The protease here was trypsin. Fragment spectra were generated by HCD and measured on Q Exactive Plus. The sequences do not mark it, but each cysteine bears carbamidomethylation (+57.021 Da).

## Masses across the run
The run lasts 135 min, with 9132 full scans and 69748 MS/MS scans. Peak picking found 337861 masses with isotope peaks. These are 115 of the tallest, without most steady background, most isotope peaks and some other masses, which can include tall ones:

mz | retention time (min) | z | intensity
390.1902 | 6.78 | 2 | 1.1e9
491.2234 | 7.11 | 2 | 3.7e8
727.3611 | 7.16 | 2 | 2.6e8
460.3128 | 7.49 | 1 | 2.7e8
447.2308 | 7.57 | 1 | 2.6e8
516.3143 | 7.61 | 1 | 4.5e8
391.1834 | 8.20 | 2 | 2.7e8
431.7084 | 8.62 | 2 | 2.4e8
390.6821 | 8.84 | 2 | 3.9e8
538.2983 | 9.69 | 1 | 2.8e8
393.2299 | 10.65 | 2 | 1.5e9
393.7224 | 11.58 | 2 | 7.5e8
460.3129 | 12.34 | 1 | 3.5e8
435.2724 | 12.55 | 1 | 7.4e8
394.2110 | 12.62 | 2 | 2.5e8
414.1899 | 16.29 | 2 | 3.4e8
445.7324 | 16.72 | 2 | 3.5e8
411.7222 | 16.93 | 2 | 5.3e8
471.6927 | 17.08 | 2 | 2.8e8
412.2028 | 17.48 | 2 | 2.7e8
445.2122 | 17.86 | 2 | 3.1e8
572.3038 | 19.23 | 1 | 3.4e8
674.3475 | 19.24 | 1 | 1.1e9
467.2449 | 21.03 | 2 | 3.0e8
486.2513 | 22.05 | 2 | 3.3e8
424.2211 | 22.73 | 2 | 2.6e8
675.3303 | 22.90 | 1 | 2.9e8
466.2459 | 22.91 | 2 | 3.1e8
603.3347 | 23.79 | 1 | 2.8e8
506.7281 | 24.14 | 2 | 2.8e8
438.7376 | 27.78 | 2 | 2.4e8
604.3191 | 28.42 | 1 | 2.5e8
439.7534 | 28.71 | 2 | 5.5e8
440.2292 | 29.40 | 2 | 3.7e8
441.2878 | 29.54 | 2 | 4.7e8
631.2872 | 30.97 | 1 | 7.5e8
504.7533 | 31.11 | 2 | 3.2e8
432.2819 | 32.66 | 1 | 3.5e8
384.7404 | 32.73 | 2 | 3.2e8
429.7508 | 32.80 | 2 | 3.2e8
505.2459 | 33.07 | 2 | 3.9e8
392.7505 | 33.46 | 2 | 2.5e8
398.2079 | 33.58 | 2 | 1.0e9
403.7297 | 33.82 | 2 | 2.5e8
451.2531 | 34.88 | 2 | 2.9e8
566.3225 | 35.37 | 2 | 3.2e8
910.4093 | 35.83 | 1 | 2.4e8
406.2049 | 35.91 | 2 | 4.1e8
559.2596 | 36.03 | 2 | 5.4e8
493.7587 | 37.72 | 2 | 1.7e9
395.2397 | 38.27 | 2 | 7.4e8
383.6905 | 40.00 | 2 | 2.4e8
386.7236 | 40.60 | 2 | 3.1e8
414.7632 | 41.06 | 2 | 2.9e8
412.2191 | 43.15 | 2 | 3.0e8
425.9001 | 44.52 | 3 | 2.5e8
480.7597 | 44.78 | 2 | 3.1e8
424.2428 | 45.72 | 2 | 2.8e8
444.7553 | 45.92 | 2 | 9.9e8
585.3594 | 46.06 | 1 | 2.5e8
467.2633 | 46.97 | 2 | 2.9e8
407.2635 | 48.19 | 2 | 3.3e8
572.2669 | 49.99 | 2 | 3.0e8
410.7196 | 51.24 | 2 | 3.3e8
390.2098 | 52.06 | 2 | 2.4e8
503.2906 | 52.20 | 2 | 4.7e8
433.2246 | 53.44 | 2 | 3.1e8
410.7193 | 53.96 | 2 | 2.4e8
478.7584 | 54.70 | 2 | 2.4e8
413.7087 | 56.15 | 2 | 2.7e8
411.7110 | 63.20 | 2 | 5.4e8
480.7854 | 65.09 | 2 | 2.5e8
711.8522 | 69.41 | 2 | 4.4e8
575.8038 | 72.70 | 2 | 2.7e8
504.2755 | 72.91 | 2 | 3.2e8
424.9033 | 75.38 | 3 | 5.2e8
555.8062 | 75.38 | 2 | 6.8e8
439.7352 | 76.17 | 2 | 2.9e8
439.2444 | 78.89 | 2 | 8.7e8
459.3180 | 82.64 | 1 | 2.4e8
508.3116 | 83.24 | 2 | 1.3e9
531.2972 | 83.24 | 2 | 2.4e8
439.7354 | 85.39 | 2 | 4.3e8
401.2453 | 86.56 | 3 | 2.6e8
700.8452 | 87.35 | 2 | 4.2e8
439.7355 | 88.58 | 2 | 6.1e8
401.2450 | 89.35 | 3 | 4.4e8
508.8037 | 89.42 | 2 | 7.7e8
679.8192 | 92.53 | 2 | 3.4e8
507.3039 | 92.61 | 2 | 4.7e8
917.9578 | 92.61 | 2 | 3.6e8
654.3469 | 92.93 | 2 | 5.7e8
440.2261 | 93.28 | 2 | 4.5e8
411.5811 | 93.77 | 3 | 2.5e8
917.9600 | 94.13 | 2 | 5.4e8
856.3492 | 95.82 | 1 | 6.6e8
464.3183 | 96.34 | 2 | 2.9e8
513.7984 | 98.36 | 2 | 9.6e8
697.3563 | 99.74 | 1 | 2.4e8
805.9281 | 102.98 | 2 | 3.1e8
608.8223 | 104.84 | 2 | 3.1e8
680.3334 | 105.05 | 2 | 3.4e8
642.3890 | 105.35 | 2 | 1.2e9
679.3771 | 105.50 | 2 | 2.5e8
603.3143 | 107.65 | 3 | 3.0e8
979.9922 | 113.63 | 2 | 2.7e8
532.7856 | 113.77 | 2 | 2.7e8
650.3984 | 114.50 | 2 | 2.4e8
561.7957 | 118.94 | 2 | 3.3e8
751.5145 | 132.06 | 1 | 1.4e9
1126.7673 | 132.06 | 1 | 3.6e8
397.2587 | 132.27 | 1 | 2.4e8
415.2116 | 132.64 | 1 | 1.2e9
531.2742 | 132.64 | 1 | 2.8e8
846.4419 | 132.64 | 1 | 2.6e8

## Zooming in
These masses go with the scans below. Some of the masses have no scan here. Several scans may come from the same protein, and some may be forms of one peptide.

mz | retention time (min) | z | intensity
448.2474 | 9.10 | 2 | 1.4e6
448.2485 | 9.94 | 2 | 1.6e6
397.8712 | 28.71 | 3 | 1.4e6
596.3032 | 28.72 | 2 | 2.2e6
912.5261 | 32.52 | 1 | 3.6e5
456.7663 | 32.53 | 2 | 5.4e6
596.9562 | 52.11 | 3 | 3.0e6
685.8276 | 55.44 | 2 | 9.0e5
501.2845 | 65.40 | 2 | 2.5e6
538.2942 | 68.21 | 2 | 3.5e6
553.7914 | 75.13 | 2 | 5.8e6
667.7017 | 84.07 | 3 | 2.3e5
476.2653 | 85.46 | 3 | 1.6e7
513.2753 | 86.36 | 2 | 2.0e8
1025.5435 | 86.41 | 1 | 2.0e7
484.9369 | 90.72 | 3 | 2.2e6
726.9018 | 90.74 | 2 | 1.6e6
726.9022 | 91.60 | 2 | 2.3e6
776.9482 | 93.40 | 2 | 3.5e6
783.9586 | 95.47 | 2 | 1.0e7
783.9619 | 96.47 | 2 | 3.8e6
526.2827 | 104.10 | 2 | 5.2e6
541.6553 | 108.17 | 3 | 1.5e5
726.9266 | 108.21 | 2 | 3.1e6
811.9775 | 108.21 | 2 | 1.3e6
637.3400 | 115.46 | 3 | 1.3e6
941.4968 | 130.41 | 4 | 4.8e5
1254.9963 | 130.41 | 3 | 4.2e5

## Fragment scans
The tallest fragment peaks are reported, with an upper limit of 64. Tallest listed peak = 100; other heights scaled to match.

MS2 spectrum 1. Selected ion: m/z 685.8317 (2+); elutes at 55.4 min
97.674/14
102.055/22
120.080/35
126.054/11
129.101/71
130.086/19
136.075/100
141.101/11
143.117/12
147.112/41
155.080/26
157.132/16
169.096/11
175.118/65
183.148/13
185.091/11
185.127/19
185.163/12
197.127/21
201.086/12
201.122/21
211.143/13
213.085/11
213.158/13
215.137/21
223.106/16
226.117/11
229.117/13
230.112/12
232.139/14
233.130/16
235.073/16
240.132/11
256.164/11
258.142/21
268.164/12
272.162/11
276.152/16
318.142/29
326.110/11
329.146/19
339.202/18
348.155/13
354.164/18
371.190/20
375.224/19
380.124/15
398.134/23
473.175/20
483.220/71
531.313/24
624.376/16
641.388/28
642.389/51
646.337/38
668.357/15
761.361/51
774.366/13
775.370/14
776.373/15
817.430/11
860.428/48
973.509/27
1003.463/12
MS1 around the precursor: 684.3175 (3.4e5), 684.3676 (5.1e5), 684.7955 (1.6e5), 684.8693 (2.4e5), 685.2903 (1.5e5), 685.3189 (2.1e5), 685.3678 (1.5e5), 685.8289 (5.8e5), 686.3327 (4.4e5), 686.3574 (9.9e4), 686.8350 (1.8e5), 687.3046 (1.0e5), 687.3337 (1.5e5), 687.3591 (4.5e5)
Identified fragments:
mz,ion
147.112,y1+ +K
276.152,y2+ +E
375.224,y3+ +V
531.313,y5+ +GV
646.337,y6+ +D
761.361,y7+ +N(deam)
860.428,y8+ +V
973.509,y9+ +L
398.134,b3+ +YSM(ox)
129.101,y1-H2O+
130.086,y1-NH3+
258.142,y2-H2O+
380.124,b3-H2O+
223.106,a2+
256.164,internal GVV
348.155,internal SM(ox)L
371.190,internal DGVV
102.055,immonium E
136.075,immonium Y
ID: YSM(ox)LVN(deam)DGVVEK (prob. 99%)

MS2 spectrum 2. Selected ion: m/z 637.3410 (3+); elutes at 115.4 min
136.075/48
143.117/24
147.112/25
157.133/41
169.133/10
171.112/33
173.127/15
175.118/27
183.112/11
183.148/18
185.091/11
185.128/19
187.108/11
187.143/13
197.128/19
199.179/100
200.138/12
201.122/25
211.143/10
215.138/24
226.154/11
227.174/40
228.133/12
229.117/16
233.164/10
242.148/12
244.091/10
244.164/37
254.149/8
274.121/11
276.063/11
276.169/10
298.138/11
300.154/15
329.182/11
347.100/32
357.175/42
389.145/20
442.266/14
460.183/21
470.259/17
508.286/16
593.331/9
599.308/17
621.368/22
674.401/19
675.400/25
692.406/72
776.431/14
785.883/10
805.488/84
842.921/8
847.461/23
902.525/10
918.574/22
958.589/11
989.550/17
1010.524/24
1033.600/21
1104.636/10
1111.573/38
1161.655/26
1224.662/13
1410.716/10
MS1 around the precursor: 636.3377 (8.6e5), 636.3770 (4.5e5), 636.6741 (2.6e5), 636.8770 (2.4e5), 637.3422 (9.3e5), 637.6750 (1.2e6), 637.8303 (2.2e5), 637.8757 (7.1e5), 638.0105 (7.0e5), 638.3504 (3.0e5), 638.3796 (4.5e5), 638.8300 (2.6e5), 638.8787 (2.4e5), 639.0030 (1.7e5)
Identified fragments:
mz,ion
147.112,y1+ +K
244.164,y2+ +P
776.431,y6+
847.461,y7+ +A
1010.524,y8+ +Y
1111.573,y9+ +T
1224.662,y10+ +L
1410.716,y12+ +DA
785.883,y13++ +C
227.174,b2+ +LI
226.154,y2-H2O+
199.179,a2+
300.154,internal DAL
347.100,internal CDA
389.145,internal LCD
460.183,internal LCDA
136.075,immonium Y
ID: LILCDALTYAEQFKPK (prob. 99%)
Likely interfering peptide: IGADLIALSFVR, charge 2, m/z 637.88; its peaks: b2+ 171.112, y1+ 175.118, b3+ 242.148, b4+ 357.175, b5+ 470.259, y4+ 508.286, y5+ 621.368, y6+ 692.406, y7+ 805.488, y8+ 918.574, y9+ 1033.600, y10+ 1104.636, y11+ 1161.655

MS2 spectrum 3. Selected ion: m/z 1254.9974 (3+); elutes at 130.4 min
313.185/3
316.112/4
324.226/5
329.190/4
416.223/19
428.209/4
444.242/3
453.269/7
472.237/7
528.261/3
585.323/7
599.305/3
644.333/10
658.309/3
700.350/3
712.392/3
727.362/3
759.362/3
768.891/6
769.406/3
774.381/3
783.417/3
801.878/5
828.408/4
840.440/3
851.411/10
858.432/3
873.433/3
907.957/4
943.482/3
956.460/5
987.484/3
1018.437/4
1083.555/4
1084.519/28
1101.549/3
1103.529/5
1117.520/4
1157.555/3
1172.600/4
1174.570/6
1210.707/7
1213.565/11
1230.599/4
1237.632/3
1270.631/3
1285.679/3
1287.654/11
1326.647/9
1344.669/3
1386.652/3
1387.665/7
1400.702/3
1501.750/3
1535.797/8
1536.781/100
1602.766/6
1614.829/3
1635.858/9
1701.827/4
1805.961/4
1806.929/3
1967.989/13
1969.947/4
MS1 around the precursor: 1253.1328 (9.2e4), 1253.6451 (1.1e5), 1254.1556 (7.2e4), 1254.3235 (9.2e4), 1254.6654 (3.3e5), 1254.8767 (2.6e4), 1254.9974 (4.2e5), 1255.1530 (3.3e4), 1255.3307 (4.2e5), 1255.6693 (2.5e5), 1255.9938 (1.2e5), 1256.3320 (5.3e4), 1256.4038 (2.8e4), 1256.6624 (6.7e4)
Identified fragments:
mz,ion
329.190,y3+ +PGR
416.223,y4+ +S
644.333,y6+ +IN(deam)
759.362,y7+ +D
858.432,y8+ +V
987.484,y9+ +E
1084.519,y10+ +P
1213.565,y11+ +E
1326.647,y12+ +I
1536.781,y14+ +PI
768.891,y14++
1635.858,y15+ +V
1805.961,y17+ +GL
472.237,b5+
585.323,b6+ +L
700.350,b7+ +D
828.408,b8+ +Q
956.460,b9+ +Q
1103.529,b10+ +F
1174.570,b11+ +A
1287.654,b12+ +L
1344.669,b13+ +G
1602.766,b15+ +EE
1701.827,b16+ +V
1285.679,y25-H2O++
1157.555,b11-NH3+
1270.631,b12-NH3+
444.242,a5+
313.185,internal LAAG
316.112,internal GEE
324.226,internal PII
453.269,internal PIIE
ID: GISDVLDQQFALGEEVLAAGLVPIIEPEVDIN(deam)SPGR picked at isotope +1 (prob. 90%)

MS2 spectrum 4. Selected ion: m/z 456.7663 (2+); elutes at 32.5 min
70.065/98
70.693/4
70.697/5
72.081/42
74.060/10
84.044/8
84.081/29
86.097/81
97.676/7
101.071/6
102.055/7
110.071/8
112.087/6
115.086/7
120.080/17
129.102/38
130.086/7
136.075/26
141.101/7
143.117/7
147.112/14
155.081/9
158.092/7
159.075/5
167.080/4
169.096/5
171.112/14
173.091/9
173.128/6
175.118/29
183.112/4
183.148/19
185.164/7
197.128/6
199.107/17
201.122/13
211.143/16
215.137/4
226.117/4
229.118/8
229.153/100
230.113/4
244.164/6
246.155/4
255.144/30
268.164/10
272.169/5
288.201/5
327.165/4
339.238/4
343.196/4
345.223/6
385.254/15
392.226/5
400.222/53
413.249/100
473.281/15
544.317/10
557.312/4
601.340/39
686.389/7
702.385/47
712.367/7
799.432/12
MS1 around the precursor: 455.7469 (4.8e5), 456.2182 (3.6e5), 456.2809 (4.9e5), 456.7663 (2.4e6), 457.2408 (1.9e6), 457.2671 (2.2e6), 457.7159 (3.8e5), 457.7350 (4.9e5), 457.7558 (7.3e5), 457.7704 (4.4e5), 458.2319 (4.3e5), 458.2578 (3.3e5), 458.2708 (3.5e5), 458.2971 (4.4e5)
Identified fragments:
mz,ion
175.118,y1+ +R
246.155,y2+ +A
345.223,y3+ +V
473.281,y5+ +GA
544.317,y6+ +A
601.340,y7+ +G
702.385,y8+ +T
799.432,y9+ +P
400.222,y9++
211.143,b2+ +LP
158.092,y1-NH3+
183.148,a2+
143.117,internal AV-CO
159.075,internal TG
171.112,internal AV
199.107,internal PT
230.113,internal TGA
327.165,internal PTGA
70.065,immonium P
72.081,immonium V
74.060,immonium T
86.097,immonium L/I
112.087,immonium R-NH3
ID: LPTGAGAVAR (prob. 99%)

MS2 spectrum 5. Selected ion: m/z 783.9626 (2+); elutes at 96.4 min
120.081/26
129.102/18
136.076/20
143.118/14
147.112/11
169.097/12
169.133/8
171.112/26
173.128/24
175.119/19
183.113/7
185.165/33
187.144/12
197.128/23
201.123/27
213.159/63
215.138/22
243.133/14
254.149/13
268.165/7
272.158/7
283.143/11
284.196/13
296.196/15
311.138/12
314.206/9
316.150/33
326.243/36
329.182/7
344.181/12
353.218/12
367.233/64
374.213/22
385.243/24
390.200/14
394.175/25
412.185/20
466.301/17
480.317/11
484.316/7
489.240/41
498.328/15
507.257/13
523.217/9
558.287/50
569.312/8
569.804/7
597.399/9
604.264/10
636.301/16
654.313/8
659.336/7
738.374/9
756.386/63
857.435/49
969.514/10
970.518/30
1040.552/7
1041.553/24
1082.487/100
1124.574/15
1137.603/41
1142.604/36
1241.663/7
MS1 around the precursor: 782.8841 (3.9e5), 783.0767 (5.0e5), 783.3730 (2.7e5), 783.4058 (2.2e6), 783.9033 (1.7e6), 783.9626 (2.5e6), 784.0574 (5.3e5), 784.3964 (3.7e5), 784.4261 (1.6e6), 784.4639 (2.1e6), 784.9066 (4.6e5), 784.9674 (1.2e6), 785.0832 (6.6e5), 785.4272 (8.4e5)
Identified fragments: no assignments
ID: none found

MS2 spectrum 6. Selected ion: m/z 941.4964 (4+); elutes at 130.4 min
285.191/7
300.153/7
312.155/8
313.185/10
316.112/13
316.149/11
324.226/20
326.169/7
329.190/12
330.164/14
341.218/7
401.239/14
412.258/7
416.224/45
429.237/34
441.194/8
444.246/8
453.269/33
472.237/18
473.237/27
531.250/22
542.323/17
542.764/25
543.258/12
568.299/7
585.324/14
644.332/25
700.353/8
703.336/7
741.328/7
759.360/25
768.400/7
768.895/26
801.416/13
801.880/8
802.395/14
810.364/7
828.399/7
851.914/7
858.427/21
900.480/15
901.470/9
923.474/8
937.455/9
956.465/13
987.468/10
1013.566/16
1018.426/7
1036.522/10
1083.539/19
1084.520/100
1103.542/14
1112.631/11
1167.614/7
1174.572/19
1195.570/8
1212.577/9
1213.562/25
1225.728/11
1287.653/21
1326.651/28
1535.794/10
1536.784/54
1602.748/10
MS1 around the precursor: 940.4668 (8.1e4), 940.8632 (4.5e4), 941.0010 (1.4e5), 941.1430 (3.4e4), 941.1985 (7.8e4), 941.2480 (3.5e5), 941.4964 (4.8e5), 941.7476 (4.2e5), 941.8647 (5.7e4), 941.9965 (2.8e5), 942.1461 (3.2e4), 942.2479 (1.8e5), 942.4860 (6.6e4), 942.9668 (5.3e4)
Identified fragments:
mz,ion
329.190,y3+ +PGR
416.224,y4+ +S
531.250,y5+ +N(deam)
644.332,y6+ +I
759.360,y7+ +D
858.427,y8+ +V
987.468,y9+ +E
1084.520,y10+ +P
542.764,y10++
1213.562,y11+ +E
1326.651,y12+ +I
1536.784,y14+ +PI
768.895,y14++
472.237,b5+
585.324,b6+ +L
700.353,b7+ +D
828.399,b8+ +Q
956.465,b9+ +Q
1103.542,b10+ +F
1174.572,b11+ +A
1287.653,b12+ +L
1602.748,b15+ +GEE
444.246,a5+
300.153,internal LGE
313.185,internal LAAG
316.112,internal GEE
316.149,internal ISD
324.226,internal PII
326.169,internal PEV
341.218,internal AGLV
441.194,internal PEVD
453.269,internal PIIE
ID: GISDVLDQQFALGEEVLAAGLVPIIEPEVDIN(deam)SPGR picked at isotope +1 (prob. 90%)

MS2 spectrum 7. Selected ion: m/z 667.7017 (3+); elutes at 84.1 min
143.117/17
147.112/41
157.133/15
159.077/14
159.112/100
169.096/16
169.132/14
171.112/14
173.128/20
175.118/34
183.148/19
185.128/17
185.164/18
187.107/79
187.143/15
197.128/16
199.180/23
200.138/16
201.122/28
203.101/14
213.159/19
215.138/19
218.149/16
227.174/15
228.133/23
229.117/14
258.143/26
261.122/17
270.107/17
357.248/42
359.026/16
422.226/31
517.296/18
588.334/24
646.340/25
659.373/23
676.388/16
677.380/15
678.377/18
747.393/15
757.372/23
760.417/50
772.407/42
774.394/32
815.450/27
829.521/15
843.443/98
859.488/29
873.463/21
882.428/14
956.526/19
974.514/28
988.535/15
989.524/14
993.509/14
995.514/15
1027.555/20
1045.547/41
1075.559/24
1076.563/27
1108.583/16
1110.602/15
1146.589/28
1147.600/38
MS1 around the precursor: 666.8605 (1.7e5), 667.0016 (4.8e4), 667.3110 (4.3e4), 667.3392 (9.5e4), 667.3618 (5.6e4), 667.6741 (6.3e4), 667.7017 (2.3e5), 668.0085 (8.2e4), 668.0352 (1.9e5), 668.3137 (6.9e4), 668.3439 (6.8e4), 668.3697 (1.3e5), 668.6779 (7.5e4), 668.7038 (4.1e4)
Identified fragments:
mz,ion
147.112,y1+ +K
357.248,y3+ +PI
646.340,y6+ +SSD
774.394,y7+ +Q
873.463,y8+ +V
974.514,y9+ +T
1045.547,y10+ +A
772.407,b7+
843.443,b8+ +A
422.226,b8++
956.526,b9+ +I
1027.555,b10+ +A
678.377,b13++ +TVQ
757.372,y7-NH3+
175.118,b3-H2O++
1110.602,b11-H2O+
815.450,a8+
ID: RPIYAGNAIATVQSSDPIK (prob. 90%)

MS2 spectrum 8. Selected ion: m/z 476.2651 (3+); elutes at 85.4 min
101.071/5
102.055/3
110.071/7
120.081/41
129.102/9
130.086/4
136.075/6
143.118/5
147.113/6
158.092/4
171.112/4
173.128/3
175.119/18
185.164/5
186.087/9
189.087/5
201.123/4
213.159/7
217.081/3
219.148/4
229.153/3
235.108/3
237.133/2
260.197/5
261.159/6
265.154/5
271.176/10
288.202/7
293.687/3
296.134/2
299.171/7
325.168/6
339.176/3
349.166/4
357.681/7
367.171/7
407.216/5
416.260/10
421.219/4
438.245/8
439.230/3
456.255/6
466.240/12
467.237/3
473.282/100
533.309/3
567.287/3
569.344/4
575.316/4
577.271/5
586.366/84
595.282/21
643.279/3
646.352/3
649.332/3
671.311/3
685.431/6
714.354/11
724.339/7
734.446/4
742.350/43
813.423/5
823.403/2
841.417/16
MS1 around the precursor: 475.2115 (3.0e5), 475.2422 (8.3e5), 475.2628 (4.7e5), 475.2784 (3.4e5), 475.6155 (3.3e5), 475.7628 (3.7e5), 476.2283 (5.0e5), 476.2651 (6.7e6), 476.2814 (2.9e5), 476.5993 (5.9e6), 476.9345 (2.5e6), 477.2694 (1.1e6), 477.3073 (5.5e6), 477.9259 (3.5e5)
Identified fragments:
mz,ion
175.119,y1+ +R
288.202,y2+ +I
416.260,y3+ +Q
473.282,y4+ +G
586.366,y5+ +L
293.687,y5++
685.431,y6+ +V
367.171,b4+
466.240,b5+ +V
595.282,b6+ +E
742.350,b7+ +F
841.417,b8+ +V
158.092,y1-NH3+
271.176,y2-NH3+
456.255,y4-NH3+
569.344,y5-NH3+
577.271,b6-H2O+
724.339,b7-H2O+
823.403,b8-H2O+
101.071,a2+
339.176,a4+
438.245,a5+
567.287,a6+
714.354,a7+
813.423,a8+
143.118,internal LG-CO
171.112,internal LG
185.164,internal VL-CO
186.087,internal GQ
213.159,internal VL
237.133,internal HV
296.134,internal GTH
299.171,internal LGQ
102.055,immonium E
110.071,immonium H
120.081,immonium F
ID: AGTHVEFVLGQIR (prob. 99%)

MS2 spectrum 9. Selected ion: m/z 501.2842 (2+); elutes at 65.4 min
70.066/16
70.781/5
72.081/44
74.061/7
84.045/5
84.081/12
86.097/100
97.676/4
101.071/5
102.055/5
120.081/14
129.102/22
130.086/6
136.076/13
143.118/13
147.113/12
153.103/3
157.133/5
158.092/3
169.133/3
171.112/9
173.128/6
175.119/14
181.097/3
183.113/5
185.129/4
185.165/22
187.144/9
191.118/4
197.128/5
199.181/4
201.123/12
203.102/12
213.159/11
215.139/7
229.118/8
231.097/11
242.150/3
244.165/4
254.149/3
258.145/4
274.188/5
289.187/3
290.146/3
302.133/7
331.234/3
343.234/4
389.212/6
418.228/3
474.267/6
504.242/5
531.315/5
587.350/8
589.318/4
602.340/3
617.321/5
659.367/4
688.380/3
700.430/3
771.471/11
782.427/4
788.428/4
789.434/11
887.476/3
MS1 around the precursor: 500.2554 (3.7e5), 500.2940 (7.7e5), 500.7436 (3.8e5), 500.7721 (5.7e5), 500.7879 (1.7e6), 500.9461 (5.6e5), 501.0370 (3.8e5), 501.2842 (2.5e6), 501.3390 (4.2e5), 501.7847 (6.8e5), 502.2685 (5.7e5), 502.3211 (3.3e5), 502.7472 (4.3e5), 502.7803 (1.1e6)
Identified fragments:
mz,ion
147.113,y1+ +K
289.187,y3+ +AA
418.228,y4+ +E
531.315,y5+ +I
659.367,y6+ +Q
887.476,y8+ +DI
229.118,b2+ +ID
129.102,y1-H2O+
130.086,y1-NH3+
201.123,a2+
84.045,immonium E-H2O
84.081,immonium K-NH3
86.097,immonium L/I
101.071,immonium Q
102.055,immonium E
ID: IDIQIEAAK picked at isotope +1 (prob. 90%)

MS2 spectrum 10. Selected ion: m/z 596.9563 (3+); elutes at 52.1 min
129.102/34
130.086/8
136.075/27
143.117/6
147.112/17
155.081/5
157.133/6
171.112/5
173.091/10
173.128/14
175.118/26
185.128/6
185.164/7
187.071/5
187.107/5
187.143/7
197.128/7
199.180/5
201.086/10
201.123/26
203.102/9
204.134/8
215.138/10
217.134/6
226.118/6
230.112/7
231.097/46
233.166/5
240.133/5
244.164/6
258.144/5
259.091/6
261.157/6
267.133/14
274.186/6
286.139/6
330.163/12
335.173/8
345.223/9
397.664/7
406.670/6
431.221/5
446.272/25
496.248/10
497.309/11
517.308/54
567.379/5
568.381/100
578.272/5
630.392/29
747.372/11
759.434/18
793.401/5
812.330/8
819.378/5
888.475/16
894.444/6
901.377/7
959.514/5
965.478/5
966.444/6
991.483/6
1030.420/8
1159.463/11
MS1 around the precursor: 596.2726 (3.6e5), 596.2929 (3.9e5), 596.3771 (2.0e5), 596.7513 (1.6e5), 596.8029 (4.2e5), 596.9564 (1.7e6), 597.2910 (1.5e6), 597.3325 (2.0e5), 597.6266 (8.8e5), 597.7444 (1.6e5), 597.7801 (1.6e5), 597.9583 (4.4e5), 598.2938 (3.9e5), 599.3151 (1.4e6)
Identified fragments:
mz,ion
175.118,y1+ +R
274.186,y2+ +V
345.223,y3+ +A
446.272,y4+ +T
517.308,y5+ +A
630.392,y6+ +I
759.434,y7+ +E
888.475,y8+ +E
959.514,y9+ +A
901.377,b10+
1030.420,b11+ +E
1159.463,b12+ +E
812.330,b9-H2O+
406.670,b9-H2O++
ID: VM(ox)HGGSGSTAEEIATAVR (prob. 98%)

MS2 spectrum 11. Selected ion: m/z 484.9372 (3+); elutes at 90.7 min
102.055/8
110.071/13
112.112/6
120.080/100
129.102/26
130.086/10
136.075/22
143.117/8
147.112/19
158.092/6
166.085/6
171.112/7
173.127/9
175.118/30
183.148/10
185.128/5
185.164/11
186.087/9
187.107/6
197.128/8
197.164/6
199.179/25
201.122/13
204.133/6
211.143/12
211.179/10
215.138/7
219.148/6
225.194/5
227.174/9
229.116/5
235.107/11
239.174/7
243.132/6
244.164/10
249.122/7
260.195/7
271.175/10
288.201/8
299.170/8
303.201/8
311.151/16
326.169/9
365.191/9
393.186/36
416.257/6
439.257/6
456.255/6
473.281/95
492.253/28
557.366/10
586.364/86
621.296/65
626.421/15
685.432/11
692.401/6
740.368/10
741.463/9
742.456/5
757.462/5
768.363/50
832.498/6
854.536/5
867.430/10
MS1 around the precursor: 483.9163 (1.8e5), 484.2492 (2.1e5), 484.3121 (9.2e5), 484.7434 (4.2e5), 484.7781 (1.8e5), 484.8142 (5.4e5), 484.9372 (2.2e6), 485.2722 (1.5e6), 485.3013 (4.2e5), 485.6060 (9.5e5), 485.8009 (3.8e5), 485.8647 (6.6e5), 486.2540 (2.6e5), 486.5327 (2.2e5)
Against scan 8, the neutral mass is about 26.02 Da heavier. The peaks in common include scan 8's y1+, y2+, y3+, y4+, y5+ and y6+. Moved by the same mass: that scan's b4+ to 393.186, b5+ to 492.253, b6+ to 621.296, b7+ to 768.363, b8+ to 867.430.
Identified fragments:
mz,ion
175.118,y1+ +R
288.201,y2+ +I
416.257,y3+ +Q
473.281,y4+ +G
586.364,y5+ +L
685.432,y6+ +V
832.498,y7+ +F
393.186,b4+
492.253,b5+ +V
621.296,b6+ +E
311.151,b6++
768.363,b7+ +F
867.430,b8+ +V
158.092,y1-NH3+
271.175,y2-NH3+
456.255,y4-NH3+
365.191,a4+
740.368,a7+
143.117,internal LG-CO
171.112,internal LG
186.087,internal GQ
201.122,internal VE-CO
229.116,internal VE
299.170,internal LGQ
102.055,immonium E
110.071,immonium H
120.080,immonium F
ID: (+26)-AGTHVEFVLGQIR (prob. 85%) or something unlisted (prob. 15%)

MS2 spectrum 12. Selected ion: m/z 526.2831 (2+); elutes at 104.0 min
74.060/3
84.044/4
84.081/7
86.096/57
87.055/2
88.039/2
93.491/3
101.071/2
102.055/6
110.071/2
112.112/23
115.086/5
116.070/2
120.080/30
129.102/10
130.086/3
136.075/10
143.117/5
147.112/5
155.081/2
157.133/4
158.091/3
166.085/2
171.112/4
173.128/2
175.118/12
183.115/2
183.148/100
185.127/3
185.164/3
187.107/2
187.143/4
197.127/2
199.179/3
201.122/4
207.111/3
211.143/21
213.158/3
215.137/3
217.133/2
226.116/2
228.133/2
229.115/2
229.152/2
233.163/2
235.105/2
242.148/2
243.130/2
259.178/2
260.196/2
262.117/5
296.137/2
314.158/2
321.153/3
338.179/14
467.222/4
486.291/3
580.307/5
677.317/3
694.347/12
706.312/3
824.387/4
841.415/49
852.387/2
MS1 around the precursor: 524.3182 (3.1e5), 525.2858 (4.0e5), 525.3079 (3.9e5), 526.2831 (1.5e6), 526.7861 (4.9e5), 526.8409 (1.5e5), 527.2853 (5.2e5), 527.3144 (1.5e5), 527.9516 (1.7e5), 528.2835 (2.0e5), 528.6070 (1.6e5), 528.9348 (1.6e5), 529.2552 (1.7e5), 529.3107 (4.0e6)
Identified fragments:
mz,ion
175.118,y1+ +R
338.179,y2+ +Y
467.222,y3+ +E
580.307,y4+ +L
694.347,y5+ +N
841.415,y6+ +F
211.143,b2+ +(+26)-AI
158.091,y1-NH3+
321.153,y2-NH3+
677.317,y5-NH3+
824.387,y6-NH3+
183.148,a2+
215.137,internal LE-CO
228.133,internal NL
243.130,internal LE
262.117,internal FN
84.044,immonium E-H2O
86.096,immonium L/I
87.055,immonium N
102.055,immonium E
120.080,immonium F
136.075,immonium Y
ID: (+26)-AIFNLEYR (prob. 85%) or something unlisted (prob. 15%)

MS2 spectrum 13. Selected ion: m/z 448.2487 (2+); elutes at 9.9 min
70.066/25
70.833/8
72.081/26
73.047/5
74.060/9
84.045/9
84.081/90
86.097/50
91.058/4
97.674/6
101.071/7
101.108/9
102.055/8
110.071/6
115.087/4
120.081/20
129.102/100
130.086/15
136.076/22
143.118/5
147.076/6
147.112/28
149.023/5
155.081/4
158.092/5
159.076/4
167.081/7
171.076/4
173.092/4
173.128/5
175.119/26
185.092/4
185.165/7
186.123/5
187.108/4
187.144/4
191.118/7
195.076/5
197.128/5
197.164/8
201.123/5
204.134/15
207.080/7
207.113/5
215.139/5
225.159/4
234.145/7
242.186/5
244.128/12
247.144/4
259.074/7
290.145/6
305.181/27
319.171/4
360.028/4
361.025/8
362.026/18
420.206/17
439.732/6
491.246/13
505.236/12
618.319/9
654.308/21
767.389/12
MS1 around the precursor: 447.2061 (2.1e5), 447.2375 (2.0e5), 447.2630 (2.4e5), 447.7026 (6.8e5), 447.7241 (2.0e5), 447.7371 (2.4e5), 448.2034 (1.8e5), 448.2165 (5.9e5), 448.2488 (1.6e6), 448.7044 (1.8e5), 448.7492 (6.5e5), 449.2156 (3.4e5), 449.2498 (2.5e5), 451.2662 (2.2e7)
Identified fragments:
mz,ion
147.112,y1+ +K
204.134,y2+ +G
305.181,y3+ +T
420.206,y4+ +N(deam)
491.246,y5+ +A
654.308,y6+ +Y
767.389,y7+ +L
242.186,b2+ +KL
129.102,y1-H2O+
130.086,y1-NH3+
186.123,y2-H2O+
187.108,y2-NH3+
225.159,b2-NH3+
101.108,a1+
439.732,p-NH3++
74.060,immonium T
84.081,immonium K-NH3
86.097,immonium L/I
136.076,immonium Y
ID: KLYAN(deam)TGK (prob. 99%)

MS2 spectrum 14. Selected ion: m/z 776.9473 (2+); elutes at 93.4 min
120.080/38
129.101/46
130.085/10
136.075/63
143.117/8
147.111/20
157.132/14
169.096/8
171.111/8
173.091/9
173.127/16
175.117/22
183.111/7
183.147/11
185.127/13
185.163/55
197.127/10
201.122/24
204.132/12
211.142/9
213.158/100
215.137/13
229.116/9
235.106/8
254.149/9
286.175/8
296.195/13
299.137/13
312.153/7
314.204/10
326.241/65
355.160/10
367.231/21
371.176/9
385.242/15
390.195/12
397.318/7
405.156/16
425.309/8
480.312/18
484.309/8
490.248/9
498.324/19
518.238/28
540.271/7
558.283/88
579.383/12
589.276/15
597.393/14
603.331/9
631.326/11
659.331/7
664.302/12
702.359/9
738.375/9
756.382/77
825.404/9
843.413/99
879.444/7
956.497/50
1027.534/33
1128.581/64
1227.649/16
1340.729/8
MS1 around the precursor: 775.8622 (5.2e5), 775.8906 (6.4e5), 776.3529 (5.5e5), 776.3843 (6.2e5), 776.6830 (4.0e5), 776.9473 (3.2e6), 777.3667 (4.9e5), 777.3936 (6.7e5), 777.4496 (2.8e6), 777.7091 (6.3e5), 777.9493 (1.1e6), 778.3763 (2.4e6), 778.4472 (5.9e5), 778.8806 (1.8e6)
Identified fragments:
mz,ion
147.111,y1+ +K
204.132,y2+ +G
390.195,y4+ +GE
558.283,y6+ +PA
659.331,y7+ +T
756.382,y8+ +P
843.413,y9+ +S
956.497,y10+ +I
1027.534,y11+ +A
1128.581,y12+ +T
1227.649,y13+ +V
1340.729,y14+ +L
213.158,b2+ +LV
326.241,b3+ +L
425.309,b4+ +V
597.393,b6+ +TA
129.101,y1-H2O+
130.085,y1-NH3+
540.271,y6-H2O+
738.375,y8-H2O+
825.404,y9-H2O+
579.383,b6-H2O+
185.163,a2+
157.132,internal AI-CO
169.096,internal PA
173.091,internal TA
173.127,internal VT-CO
183.111,internal VT-H2O
185.127,internal AI
201.122,internal VT
286.175,internal TAI
296.195,internal LVT-H2O
314.204,internal LVT
355.160,internal PAGE
385.242,internal LVTA
ID: LVLVTAISPTPAGEGK (prob. 99%)

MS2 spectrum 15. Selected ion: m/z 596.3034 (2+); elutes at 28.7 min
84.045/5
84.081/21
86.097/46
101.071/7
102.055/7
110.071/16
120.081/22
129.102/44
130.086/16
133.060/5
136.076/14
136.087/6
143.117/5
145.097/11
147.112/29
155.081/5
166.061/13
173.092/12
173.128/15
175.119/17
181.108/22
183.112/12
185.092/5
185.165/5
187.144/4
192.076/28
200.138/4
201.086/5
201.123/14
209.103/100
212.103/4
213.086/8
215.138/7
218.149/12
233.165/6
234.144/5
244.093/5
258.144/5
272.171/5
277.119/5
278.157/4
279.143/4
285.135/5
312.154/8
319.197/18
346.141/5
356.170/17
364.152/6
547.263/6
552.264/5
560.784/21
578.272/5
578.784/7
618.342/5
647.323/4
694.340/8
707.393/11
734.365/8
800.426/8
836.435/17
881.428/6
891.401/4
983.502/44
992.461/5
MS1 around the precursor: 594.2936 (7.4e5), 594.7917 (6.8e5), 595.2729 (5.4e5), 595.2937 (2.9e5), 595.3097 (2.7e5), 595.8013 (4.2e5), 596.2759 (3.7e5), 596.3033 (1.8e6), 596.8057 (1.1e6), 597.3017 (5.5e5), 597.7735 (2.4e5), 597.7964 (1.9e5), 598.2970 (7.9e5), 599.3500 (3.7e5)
Identified fragments:
mz,ion
147.112,y1+ +K
218.149,y2+ +A
319.197,y3+ +T
707.393,y7+
836.435,y8+ +E
983.502,y9+ +F
560.784,y10++ +H
209.103,b2+ +AH
356.170,b3+ +F
129.102,y1-H2O+
130.086,y1-NH3+
200.138,y2-H2O+
201.123,y2-NH3+
181.108,a2+
145.097,internal TA-CO
155.081,internal TA-H2O
173.092,internal TA
187.144,internal IT-CO
215.138,internal IT
277.119,internal FE
285.135,internal HF
346.141,internal FES-H2O
364.152,internal FES
84.045,immonium E-H2O
84.081,immonium K-NH3
86.097,immonium L/I
102.055,immonium E
110.071,immonium H
120.081,immonium F
ID: AHFESTSITAK (prob. 99%)

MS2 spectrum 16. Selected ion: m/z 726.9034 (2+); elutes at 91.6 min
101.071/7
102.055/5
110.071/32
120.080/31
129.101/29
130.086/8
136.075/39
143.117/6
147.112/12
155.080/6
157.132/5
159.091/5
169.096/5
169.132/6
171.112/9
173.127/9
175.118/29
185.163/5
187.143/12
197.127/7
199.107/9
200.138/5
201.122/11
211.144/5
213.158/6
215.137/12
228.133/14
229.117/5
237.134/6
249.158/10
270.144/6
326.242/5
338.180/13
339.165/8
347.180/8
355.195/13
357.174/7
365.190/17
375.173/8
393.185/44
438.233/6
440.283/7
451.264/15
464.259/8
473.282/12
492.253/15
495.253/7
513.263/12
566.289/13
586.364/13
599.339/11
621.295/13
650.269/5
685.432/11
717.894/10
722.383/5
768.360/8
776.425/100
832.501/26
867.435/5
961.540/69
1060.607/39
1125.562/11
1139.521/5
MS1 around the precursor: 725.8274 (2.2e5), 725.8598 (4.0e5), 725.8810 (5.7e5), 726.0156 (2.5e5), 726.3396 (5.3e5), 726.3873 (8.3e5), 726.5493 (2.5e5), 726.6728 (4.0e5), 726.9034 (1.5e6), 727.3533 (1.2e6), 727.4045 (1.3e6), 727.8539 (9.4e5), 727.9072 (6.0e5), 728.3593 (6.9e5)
Same neutral mass as scan 11, in a different charge state. Recurring here: scan 11's b6+, b7+, b8+, y1+, y4+, y5+, y6+ and y7+.
Identified fragments:
mz,ion
175.118,y1+ +R
473.282,y4+ +GQI
586.364,y5+ +L
685.432,y6+ +V
832.501,y7+ +F
961.540,y8+ +E
1060.607,y9+ +V
599.339,y10++ +H
155.080,b2+ +(+26)-AG
393.185,b4+ +TH
492.253,b5+ +V
621.295,b6+ +E
768.360,b7+ +F
867.435,b8+ +V
375.173,b4-H2O+
228.133,a3+
365.190,a4+
464.259,a5+
717.894,p-H2O++
143.117,internal LG-CO
171.112,internal LG
185.163,internal VL-CO
201.122,internal VE-CO
213.158,internal VL
229.117,internal VE
237.134,internal HV
338.180,internal THV
101.071,immonium Q
102.055,immonium E
110.071,immonium H
120.080,immonium F
ID: (+26)-AGTHVEFVLGQIR (prob. 80%) or something unlisted (prob. 20%)

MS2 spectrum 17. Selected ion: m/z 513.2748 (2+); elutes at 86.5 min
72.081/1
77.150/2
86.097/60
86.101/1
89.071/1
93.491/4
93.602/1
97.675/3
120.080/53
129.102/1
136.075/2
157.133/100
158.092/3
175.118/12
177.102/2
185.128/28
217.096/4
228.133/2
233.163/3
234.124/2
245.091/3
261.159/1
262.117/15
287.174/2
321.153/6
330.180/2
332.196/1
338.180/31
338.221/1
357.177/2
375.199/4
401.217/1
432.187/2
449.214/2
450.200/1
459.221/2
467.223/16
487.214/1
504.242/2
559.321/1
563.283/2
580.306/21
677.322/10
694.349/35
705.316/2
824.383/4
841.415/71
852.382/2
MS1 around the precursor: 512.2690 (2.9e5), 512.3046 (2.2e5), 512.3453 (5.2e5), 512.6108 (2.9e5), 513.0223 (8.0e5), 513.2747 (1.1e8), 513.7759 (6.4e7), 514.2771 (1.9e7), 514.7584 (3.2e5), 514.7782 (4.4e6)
Relative to scan 12, this peptide measures about 26.02 Da lighter. Shared peaks include scan 12's y1+, y2+, y3+, y4+, y5+ and y6+. Shifted by that mass: scan 12's b2+ to 185.128.
Identified fragments:
mz,ion
175.118,y1+ +R
338.180,y2+ +Y
467.223,y3+ +E
580.306,y4+ +L
694.349,y5+ +N
841.415,y6+ +F
185.128,b2+ +AI
332.196,b3+ +F
559.321,b5+ +NL
158.092,y1-NH3+
321.153,y2-NH3+
449.214,y3-H2O+
450.200,y3-NH3+
563.283,y4-NH3+
677.322,y5-NH3+
824.383,y6-NH3+
157.133,a2+
228.133,internal NL
233.163,internal IF-CO
234.124,internal FN-CO
261.159,internal IF
262.117,internal FN
357.177,internal NLE
375.199,internal IFN
504.242,internal FNLE
86.097,immonium L/I
120.080,immonium F
136.075,immonium Y
ID: AIFNLEYR (prob. 99%)

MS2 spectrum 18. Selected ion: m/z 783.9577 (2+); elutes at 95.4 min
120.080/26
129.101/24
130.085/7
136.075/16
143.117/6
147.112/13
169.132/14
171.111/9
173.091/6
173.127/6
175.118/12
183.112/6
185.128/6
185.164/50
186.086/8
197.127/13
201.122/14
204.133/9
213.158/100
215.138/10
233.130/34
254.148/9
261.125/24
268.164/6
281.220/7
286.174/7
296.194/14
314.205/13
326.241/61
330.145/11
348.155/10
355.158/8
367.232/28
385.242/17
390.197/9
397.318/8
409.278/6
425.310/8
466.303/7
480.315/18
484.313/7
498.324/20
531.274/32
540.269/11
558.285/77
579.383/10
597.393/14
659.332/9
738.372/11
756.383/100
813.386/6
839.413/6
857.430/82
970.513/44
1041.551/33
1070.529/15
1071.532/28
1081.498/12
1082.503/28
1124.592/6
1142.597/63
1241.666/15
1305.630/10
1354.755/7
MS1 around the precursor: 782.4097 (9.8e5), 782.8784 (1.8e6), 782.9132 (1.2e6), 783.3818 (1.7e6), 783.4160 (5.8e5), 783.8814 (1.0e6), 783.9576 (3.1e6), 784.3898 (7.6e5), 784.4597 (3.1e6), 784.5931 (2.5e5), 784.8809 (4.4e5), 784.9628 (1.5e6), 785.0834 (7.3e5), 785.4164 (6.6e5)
Identified fragments: no assignments
ID: no peptide assigned

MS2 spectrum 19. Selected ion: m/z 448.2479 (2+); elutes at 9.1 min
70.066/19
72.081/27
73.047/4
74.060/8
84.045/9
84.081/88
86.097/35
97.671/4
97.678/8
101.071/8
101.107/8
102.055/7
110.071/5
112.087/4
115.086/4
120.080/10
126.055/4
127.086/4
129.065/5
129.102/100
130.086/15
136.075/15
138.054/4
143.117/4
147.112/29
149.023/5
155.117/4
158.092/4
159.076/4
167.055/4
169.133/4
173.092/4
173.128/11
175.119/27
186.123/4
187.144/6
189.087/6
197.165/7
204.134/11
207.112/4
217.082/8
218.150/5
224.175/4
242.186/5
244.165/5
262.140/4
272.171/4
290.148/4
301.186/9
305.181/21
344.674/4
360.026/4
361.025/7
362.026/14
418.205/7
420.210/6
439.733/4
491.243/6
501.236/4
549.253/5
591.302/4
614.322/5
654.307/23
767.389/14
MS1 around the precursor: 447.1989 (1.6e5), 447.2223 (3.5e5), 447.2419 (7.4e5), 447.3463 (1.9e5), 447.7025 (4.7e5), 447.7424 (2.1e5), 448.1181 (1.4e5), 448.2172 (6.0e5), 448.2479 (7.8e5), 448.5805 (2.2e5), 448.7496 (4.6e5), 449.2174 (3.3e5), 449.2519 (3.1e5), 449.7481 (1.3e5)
The same precursor as scan 13. Recurring here: scan 13's b2+, y1+, y2+, y3+, y4+, y5+, y6+ and y7+.
Identified fragments:
mz,ion
147.112,y1+ +K
204.134,y2+ +G
305.181,y3+ +T
420.210,y4+ +N(deam)
491.243,y5+ +A
654.307,y6+ +Y
767.389,y7+ +L
242.186,b2+ +KL
129.102,y1-H2O+
130.086,y1-NH3+
186.123,y2-H2O+
224.175,b2-H2O+
101.107,a1+
439.733,p-NH3++
74.060,immonium T
84.081,immonium K-NH3
86.097,immonium L/I
136.075,immonium Y
ID: KLYAN(deam)TGK (prob. 99%)

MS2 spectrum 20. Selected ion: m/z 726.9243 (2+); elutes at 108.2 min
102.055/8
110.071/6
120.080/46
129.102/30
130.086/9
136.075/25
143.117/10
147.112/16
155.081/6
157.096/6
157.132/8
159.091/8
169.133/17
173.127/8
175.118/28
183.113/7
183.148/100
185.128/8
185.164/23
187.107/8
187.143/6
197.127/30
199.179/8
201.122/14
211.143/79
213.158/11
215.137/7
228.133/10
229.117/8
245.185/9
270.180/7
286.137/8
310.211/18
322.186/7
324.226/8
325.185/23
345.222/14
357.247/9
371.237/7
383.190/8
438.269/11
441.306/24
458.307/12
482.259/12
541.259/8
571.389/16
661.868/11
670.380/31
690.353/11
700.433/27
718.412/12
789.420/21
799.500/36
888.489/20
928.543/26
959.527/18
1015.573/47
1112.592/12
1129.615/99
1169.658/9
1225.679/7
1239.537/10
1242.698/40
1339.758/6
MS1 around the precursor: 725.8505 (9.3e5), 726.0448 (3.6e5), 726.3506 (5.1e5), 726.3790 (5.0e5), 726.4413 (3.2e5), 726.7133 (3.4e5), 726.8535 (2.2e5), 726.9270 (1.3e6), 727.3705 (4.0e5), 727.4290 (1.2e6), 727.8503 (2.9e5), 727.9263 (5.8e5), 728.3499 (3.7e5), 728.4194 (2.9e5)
Identified fragments:
mz,ion
175.118,y1+ +R
345.222,y3+ +GI
458.307,y4+ +L
571.389,y5+ +I
700.433,y6+ +E
799.500,y7+ +V
928.543,y8+ +E
1015.573,y9+ +S
1129.615,y10+ +N
1242.698,y11+ +I
1339.758,y12+ +P
670.380,y12++
211.143,b2+ +LP
324.226,b3+ +I
438.269,b4+ +N
1112.592,y10-NH3+
1225.679,y11-NH3+
661.868,y12-NH3++
183.148,a2+
718.412,p-NH3++
201.122,internal EV-CO
228.133,internal IN
229.117,internal EV
325.185,internal PIN
541.259,internal PINSE
102.055,immonium E
ID: LPINSEVEILGIR (prob. 99%)

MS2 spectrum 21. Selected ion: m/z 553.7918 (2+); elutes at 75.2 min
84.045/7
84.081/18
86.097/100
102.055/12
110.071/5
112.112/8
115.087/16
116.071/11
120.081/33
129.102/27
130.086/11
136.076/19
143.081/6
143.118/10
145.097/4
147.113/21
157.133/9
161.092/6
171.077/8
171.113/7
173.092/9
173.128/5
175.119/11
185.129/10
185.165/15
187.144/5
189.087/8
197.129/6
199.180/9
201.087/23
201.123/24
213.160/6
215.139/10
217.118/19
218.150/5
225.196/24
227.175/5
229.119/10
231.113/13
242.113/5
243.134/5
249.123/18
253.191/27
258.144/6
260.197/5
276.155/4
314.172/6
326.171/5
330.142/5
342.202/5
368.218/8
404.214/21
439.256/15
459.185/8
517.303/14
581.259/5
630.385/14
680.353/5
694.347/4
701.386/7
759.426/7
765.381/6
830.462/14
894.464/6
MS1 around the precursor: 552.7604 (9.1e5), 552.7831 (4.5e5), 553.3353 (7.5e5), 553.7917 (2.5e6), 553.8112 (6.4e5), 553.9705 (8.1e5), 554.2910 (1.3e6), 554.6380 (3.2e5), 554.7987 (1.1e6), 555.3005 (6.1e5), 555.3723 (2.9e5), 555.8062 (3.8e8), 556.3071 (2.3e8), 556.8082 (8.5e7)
Identified fragments:
mz,ion
147.113,y1+ +K
276.155,y2+ +E
404.214,y4+ +GA
517.303,y5+ +I
630.385,y6+ +L
759.426,y7+ +E
830.462,y8+ +A
129.102,y1-H2O+
130.086,y1-NH3+
258.144,y2-H2O+
330.142,b3-H2O+
459.185,b4-H2O+
102.055,a1+
249.123,a2+
314.172,internal AEL
84.045,immonium E-H2O
84.081,immonium K-NH3
86.097,immonium L/I
120.081,immonium F
ID: Q(deam)FAELIGAEK (prob. 95%)

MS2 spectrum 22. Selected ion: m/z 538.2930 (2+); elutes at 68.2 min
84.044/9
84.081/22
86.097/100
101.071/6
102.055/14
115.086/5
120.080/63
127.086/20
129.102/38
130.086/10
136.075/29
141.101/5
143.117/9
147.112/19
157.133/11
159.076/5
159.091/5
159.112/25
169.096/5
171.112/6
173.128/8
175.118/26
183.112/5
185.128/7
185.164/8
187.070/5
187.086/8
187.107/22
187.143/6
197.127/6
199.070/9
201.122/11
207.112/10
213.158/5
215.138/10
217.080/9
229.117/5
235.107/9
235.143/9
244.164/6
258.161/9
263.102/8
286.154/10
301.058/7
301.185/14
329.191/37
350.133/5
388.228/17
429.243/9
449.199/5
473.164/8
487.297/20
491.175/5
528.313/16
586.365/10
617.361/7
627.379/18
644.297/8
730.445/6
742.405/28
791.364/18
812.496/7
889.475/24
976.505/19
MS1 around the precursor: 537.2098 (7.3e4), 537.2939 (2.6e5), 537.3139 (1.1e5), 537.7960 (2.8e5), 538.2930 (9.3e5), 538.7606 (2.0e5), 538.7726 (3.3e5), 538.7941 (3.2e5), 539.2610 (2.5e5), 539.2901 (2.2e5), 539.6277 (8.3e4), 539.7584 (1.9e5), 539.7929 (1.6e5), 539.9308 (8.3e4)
Identified fragments:
mz,ion
147.112,y1+ +K
244.164,y2+ +P
301.185,y3+ +G
429.243,y4+ +Q
528.313,y5+ +V
627.379,y6+ +V
742.405,y7+ +D
889.475,y8+ +F
976.505,y9+ +S
187.107,b2+ +VS
449.199,b4+ +FD
129.102,y1-H2O+
130.086,y1-NH3+
169.096,b2-H2O+
159.112,a2+
350.133,internal SFD
84.044,immonium Q-NH3
84.081,immonium K-NH3
101.071,immonium Q
120.080,immonium F
ID: VSFDVVQGPK (prob. 99%)

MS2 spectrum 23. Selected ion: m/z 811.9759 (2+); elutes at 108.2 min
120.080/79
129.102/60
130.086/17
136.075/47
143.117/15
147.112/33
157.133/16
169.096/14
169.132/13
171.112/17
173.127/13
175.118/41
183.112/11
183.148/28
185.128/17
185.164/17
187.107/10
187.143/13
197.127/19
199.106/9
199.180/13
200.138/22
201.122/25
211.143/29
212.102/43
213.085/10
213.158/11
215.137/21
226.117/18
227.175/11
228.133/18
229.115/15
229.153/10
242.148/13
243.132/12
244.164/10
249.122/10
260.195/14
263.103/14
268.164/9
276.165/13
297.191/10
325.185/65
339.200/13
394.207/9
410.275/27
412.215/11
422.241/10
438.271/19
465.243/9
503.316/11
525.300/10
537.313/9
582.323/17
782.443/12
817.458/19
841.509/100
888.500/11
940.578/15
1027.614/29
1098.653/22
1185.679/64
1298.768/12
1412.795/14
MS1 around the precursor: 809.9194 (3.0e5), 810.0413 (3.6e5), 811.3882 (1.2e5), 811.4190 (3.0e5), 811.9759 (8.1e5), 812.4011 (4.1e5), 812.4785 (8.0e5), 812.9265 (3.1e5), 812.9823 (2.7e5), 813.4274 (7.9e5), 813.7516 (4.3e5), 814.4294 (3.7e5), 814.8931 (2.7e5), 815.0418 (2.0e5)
Identified fragments:
mz,ion
147.112,y1+ +K
260.195,y2+ +I
503.316,y5+ +TAA
841.509,y8+ +PQL
940.578,y9+ +V
1027.614,y10+ +S
1098.653,y11+ +A
1185.679,y12+ +S
1298.768,y13+ +I
1412.795,y14+ +N
211.143,b2+ +LP
325.185,b3+ +N
438.271,b4+ +I
525.300,b5+ +S
782.443,b8+ +ASV
129.102,y1-H2O+
130.086,y1-NH3+
183.148,a2+
297.191,a3+
410.275,a4+
339.200,internal PQL
412.215,internal PNIS
582.323,internal PQLTAA
ID: LPNISASVPQLTAAIK (prob. 99%)

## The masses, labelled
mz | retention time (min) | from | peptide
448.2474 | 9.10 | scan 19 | KLYAN(deam)TGK
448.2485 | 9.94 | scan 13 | KLYAN(deam)TGK
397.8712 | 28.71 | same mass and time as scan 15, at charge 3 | AHFESTSITAK
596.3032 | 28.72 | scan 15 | AHFESTSITAK
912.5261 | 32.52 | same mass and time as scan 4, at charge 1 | LPTGAGAVAR
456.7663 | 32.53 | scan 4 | LPTGAGAVAR
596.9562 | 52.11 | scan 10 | VM(ox)HGGSGSTAEEIATAVR
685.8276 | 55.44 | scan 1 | YSM(ox)LVN(deam)DGVVEK
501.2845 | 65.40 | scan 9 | IDIQIEAAK picked at isotope +1
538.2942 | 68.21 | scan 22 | VSFDVVQGPK
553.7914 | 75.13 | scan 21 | Q(deam)FAELIGAEK
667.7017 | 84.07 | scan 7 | RPIYAGNAIATVQSSDPIK
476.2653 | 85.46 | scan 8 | AGTHVEFVLGQIR
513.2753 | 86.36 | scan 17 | AIFNLEYR
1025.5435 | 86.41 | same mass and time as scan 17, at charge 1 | AIFNLEYR
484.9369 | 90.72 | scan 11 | (+26)-AGTHVEFVLGQIR
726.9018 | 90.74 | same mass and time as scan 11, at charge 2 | (+26)-AGTHVEFVLGQIR
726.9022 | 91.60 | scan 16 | (+26)-AGTHVEFVLGQIR (uncertain)
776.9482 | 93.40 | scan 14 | LVLVTAISPTPAGEGK
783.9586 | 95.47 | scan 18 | unknown
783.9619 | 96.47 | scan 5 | unknown
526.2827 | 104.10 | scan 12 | (+26)-AIFNLEYR
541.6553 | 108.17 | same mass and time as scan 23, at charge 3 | LPNISASVPQLTAAIK
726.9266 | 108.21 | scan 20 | LPINSEVEILGIR
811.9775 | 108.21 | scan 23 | LPNISASVPQLTAAIK
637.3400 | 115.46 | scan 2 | LILCDALTYAEQFKPK
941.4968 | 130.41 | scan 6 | GISDVLDQQFALGEEVLAAGLVPIIEPEVDIN(deam)SPGR picked at isotope +1
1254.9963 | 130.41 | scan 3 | GISDVLDQQFALGEEVLAAGLVPIIEPEVDIN(deam)SPGR picked at isotope +1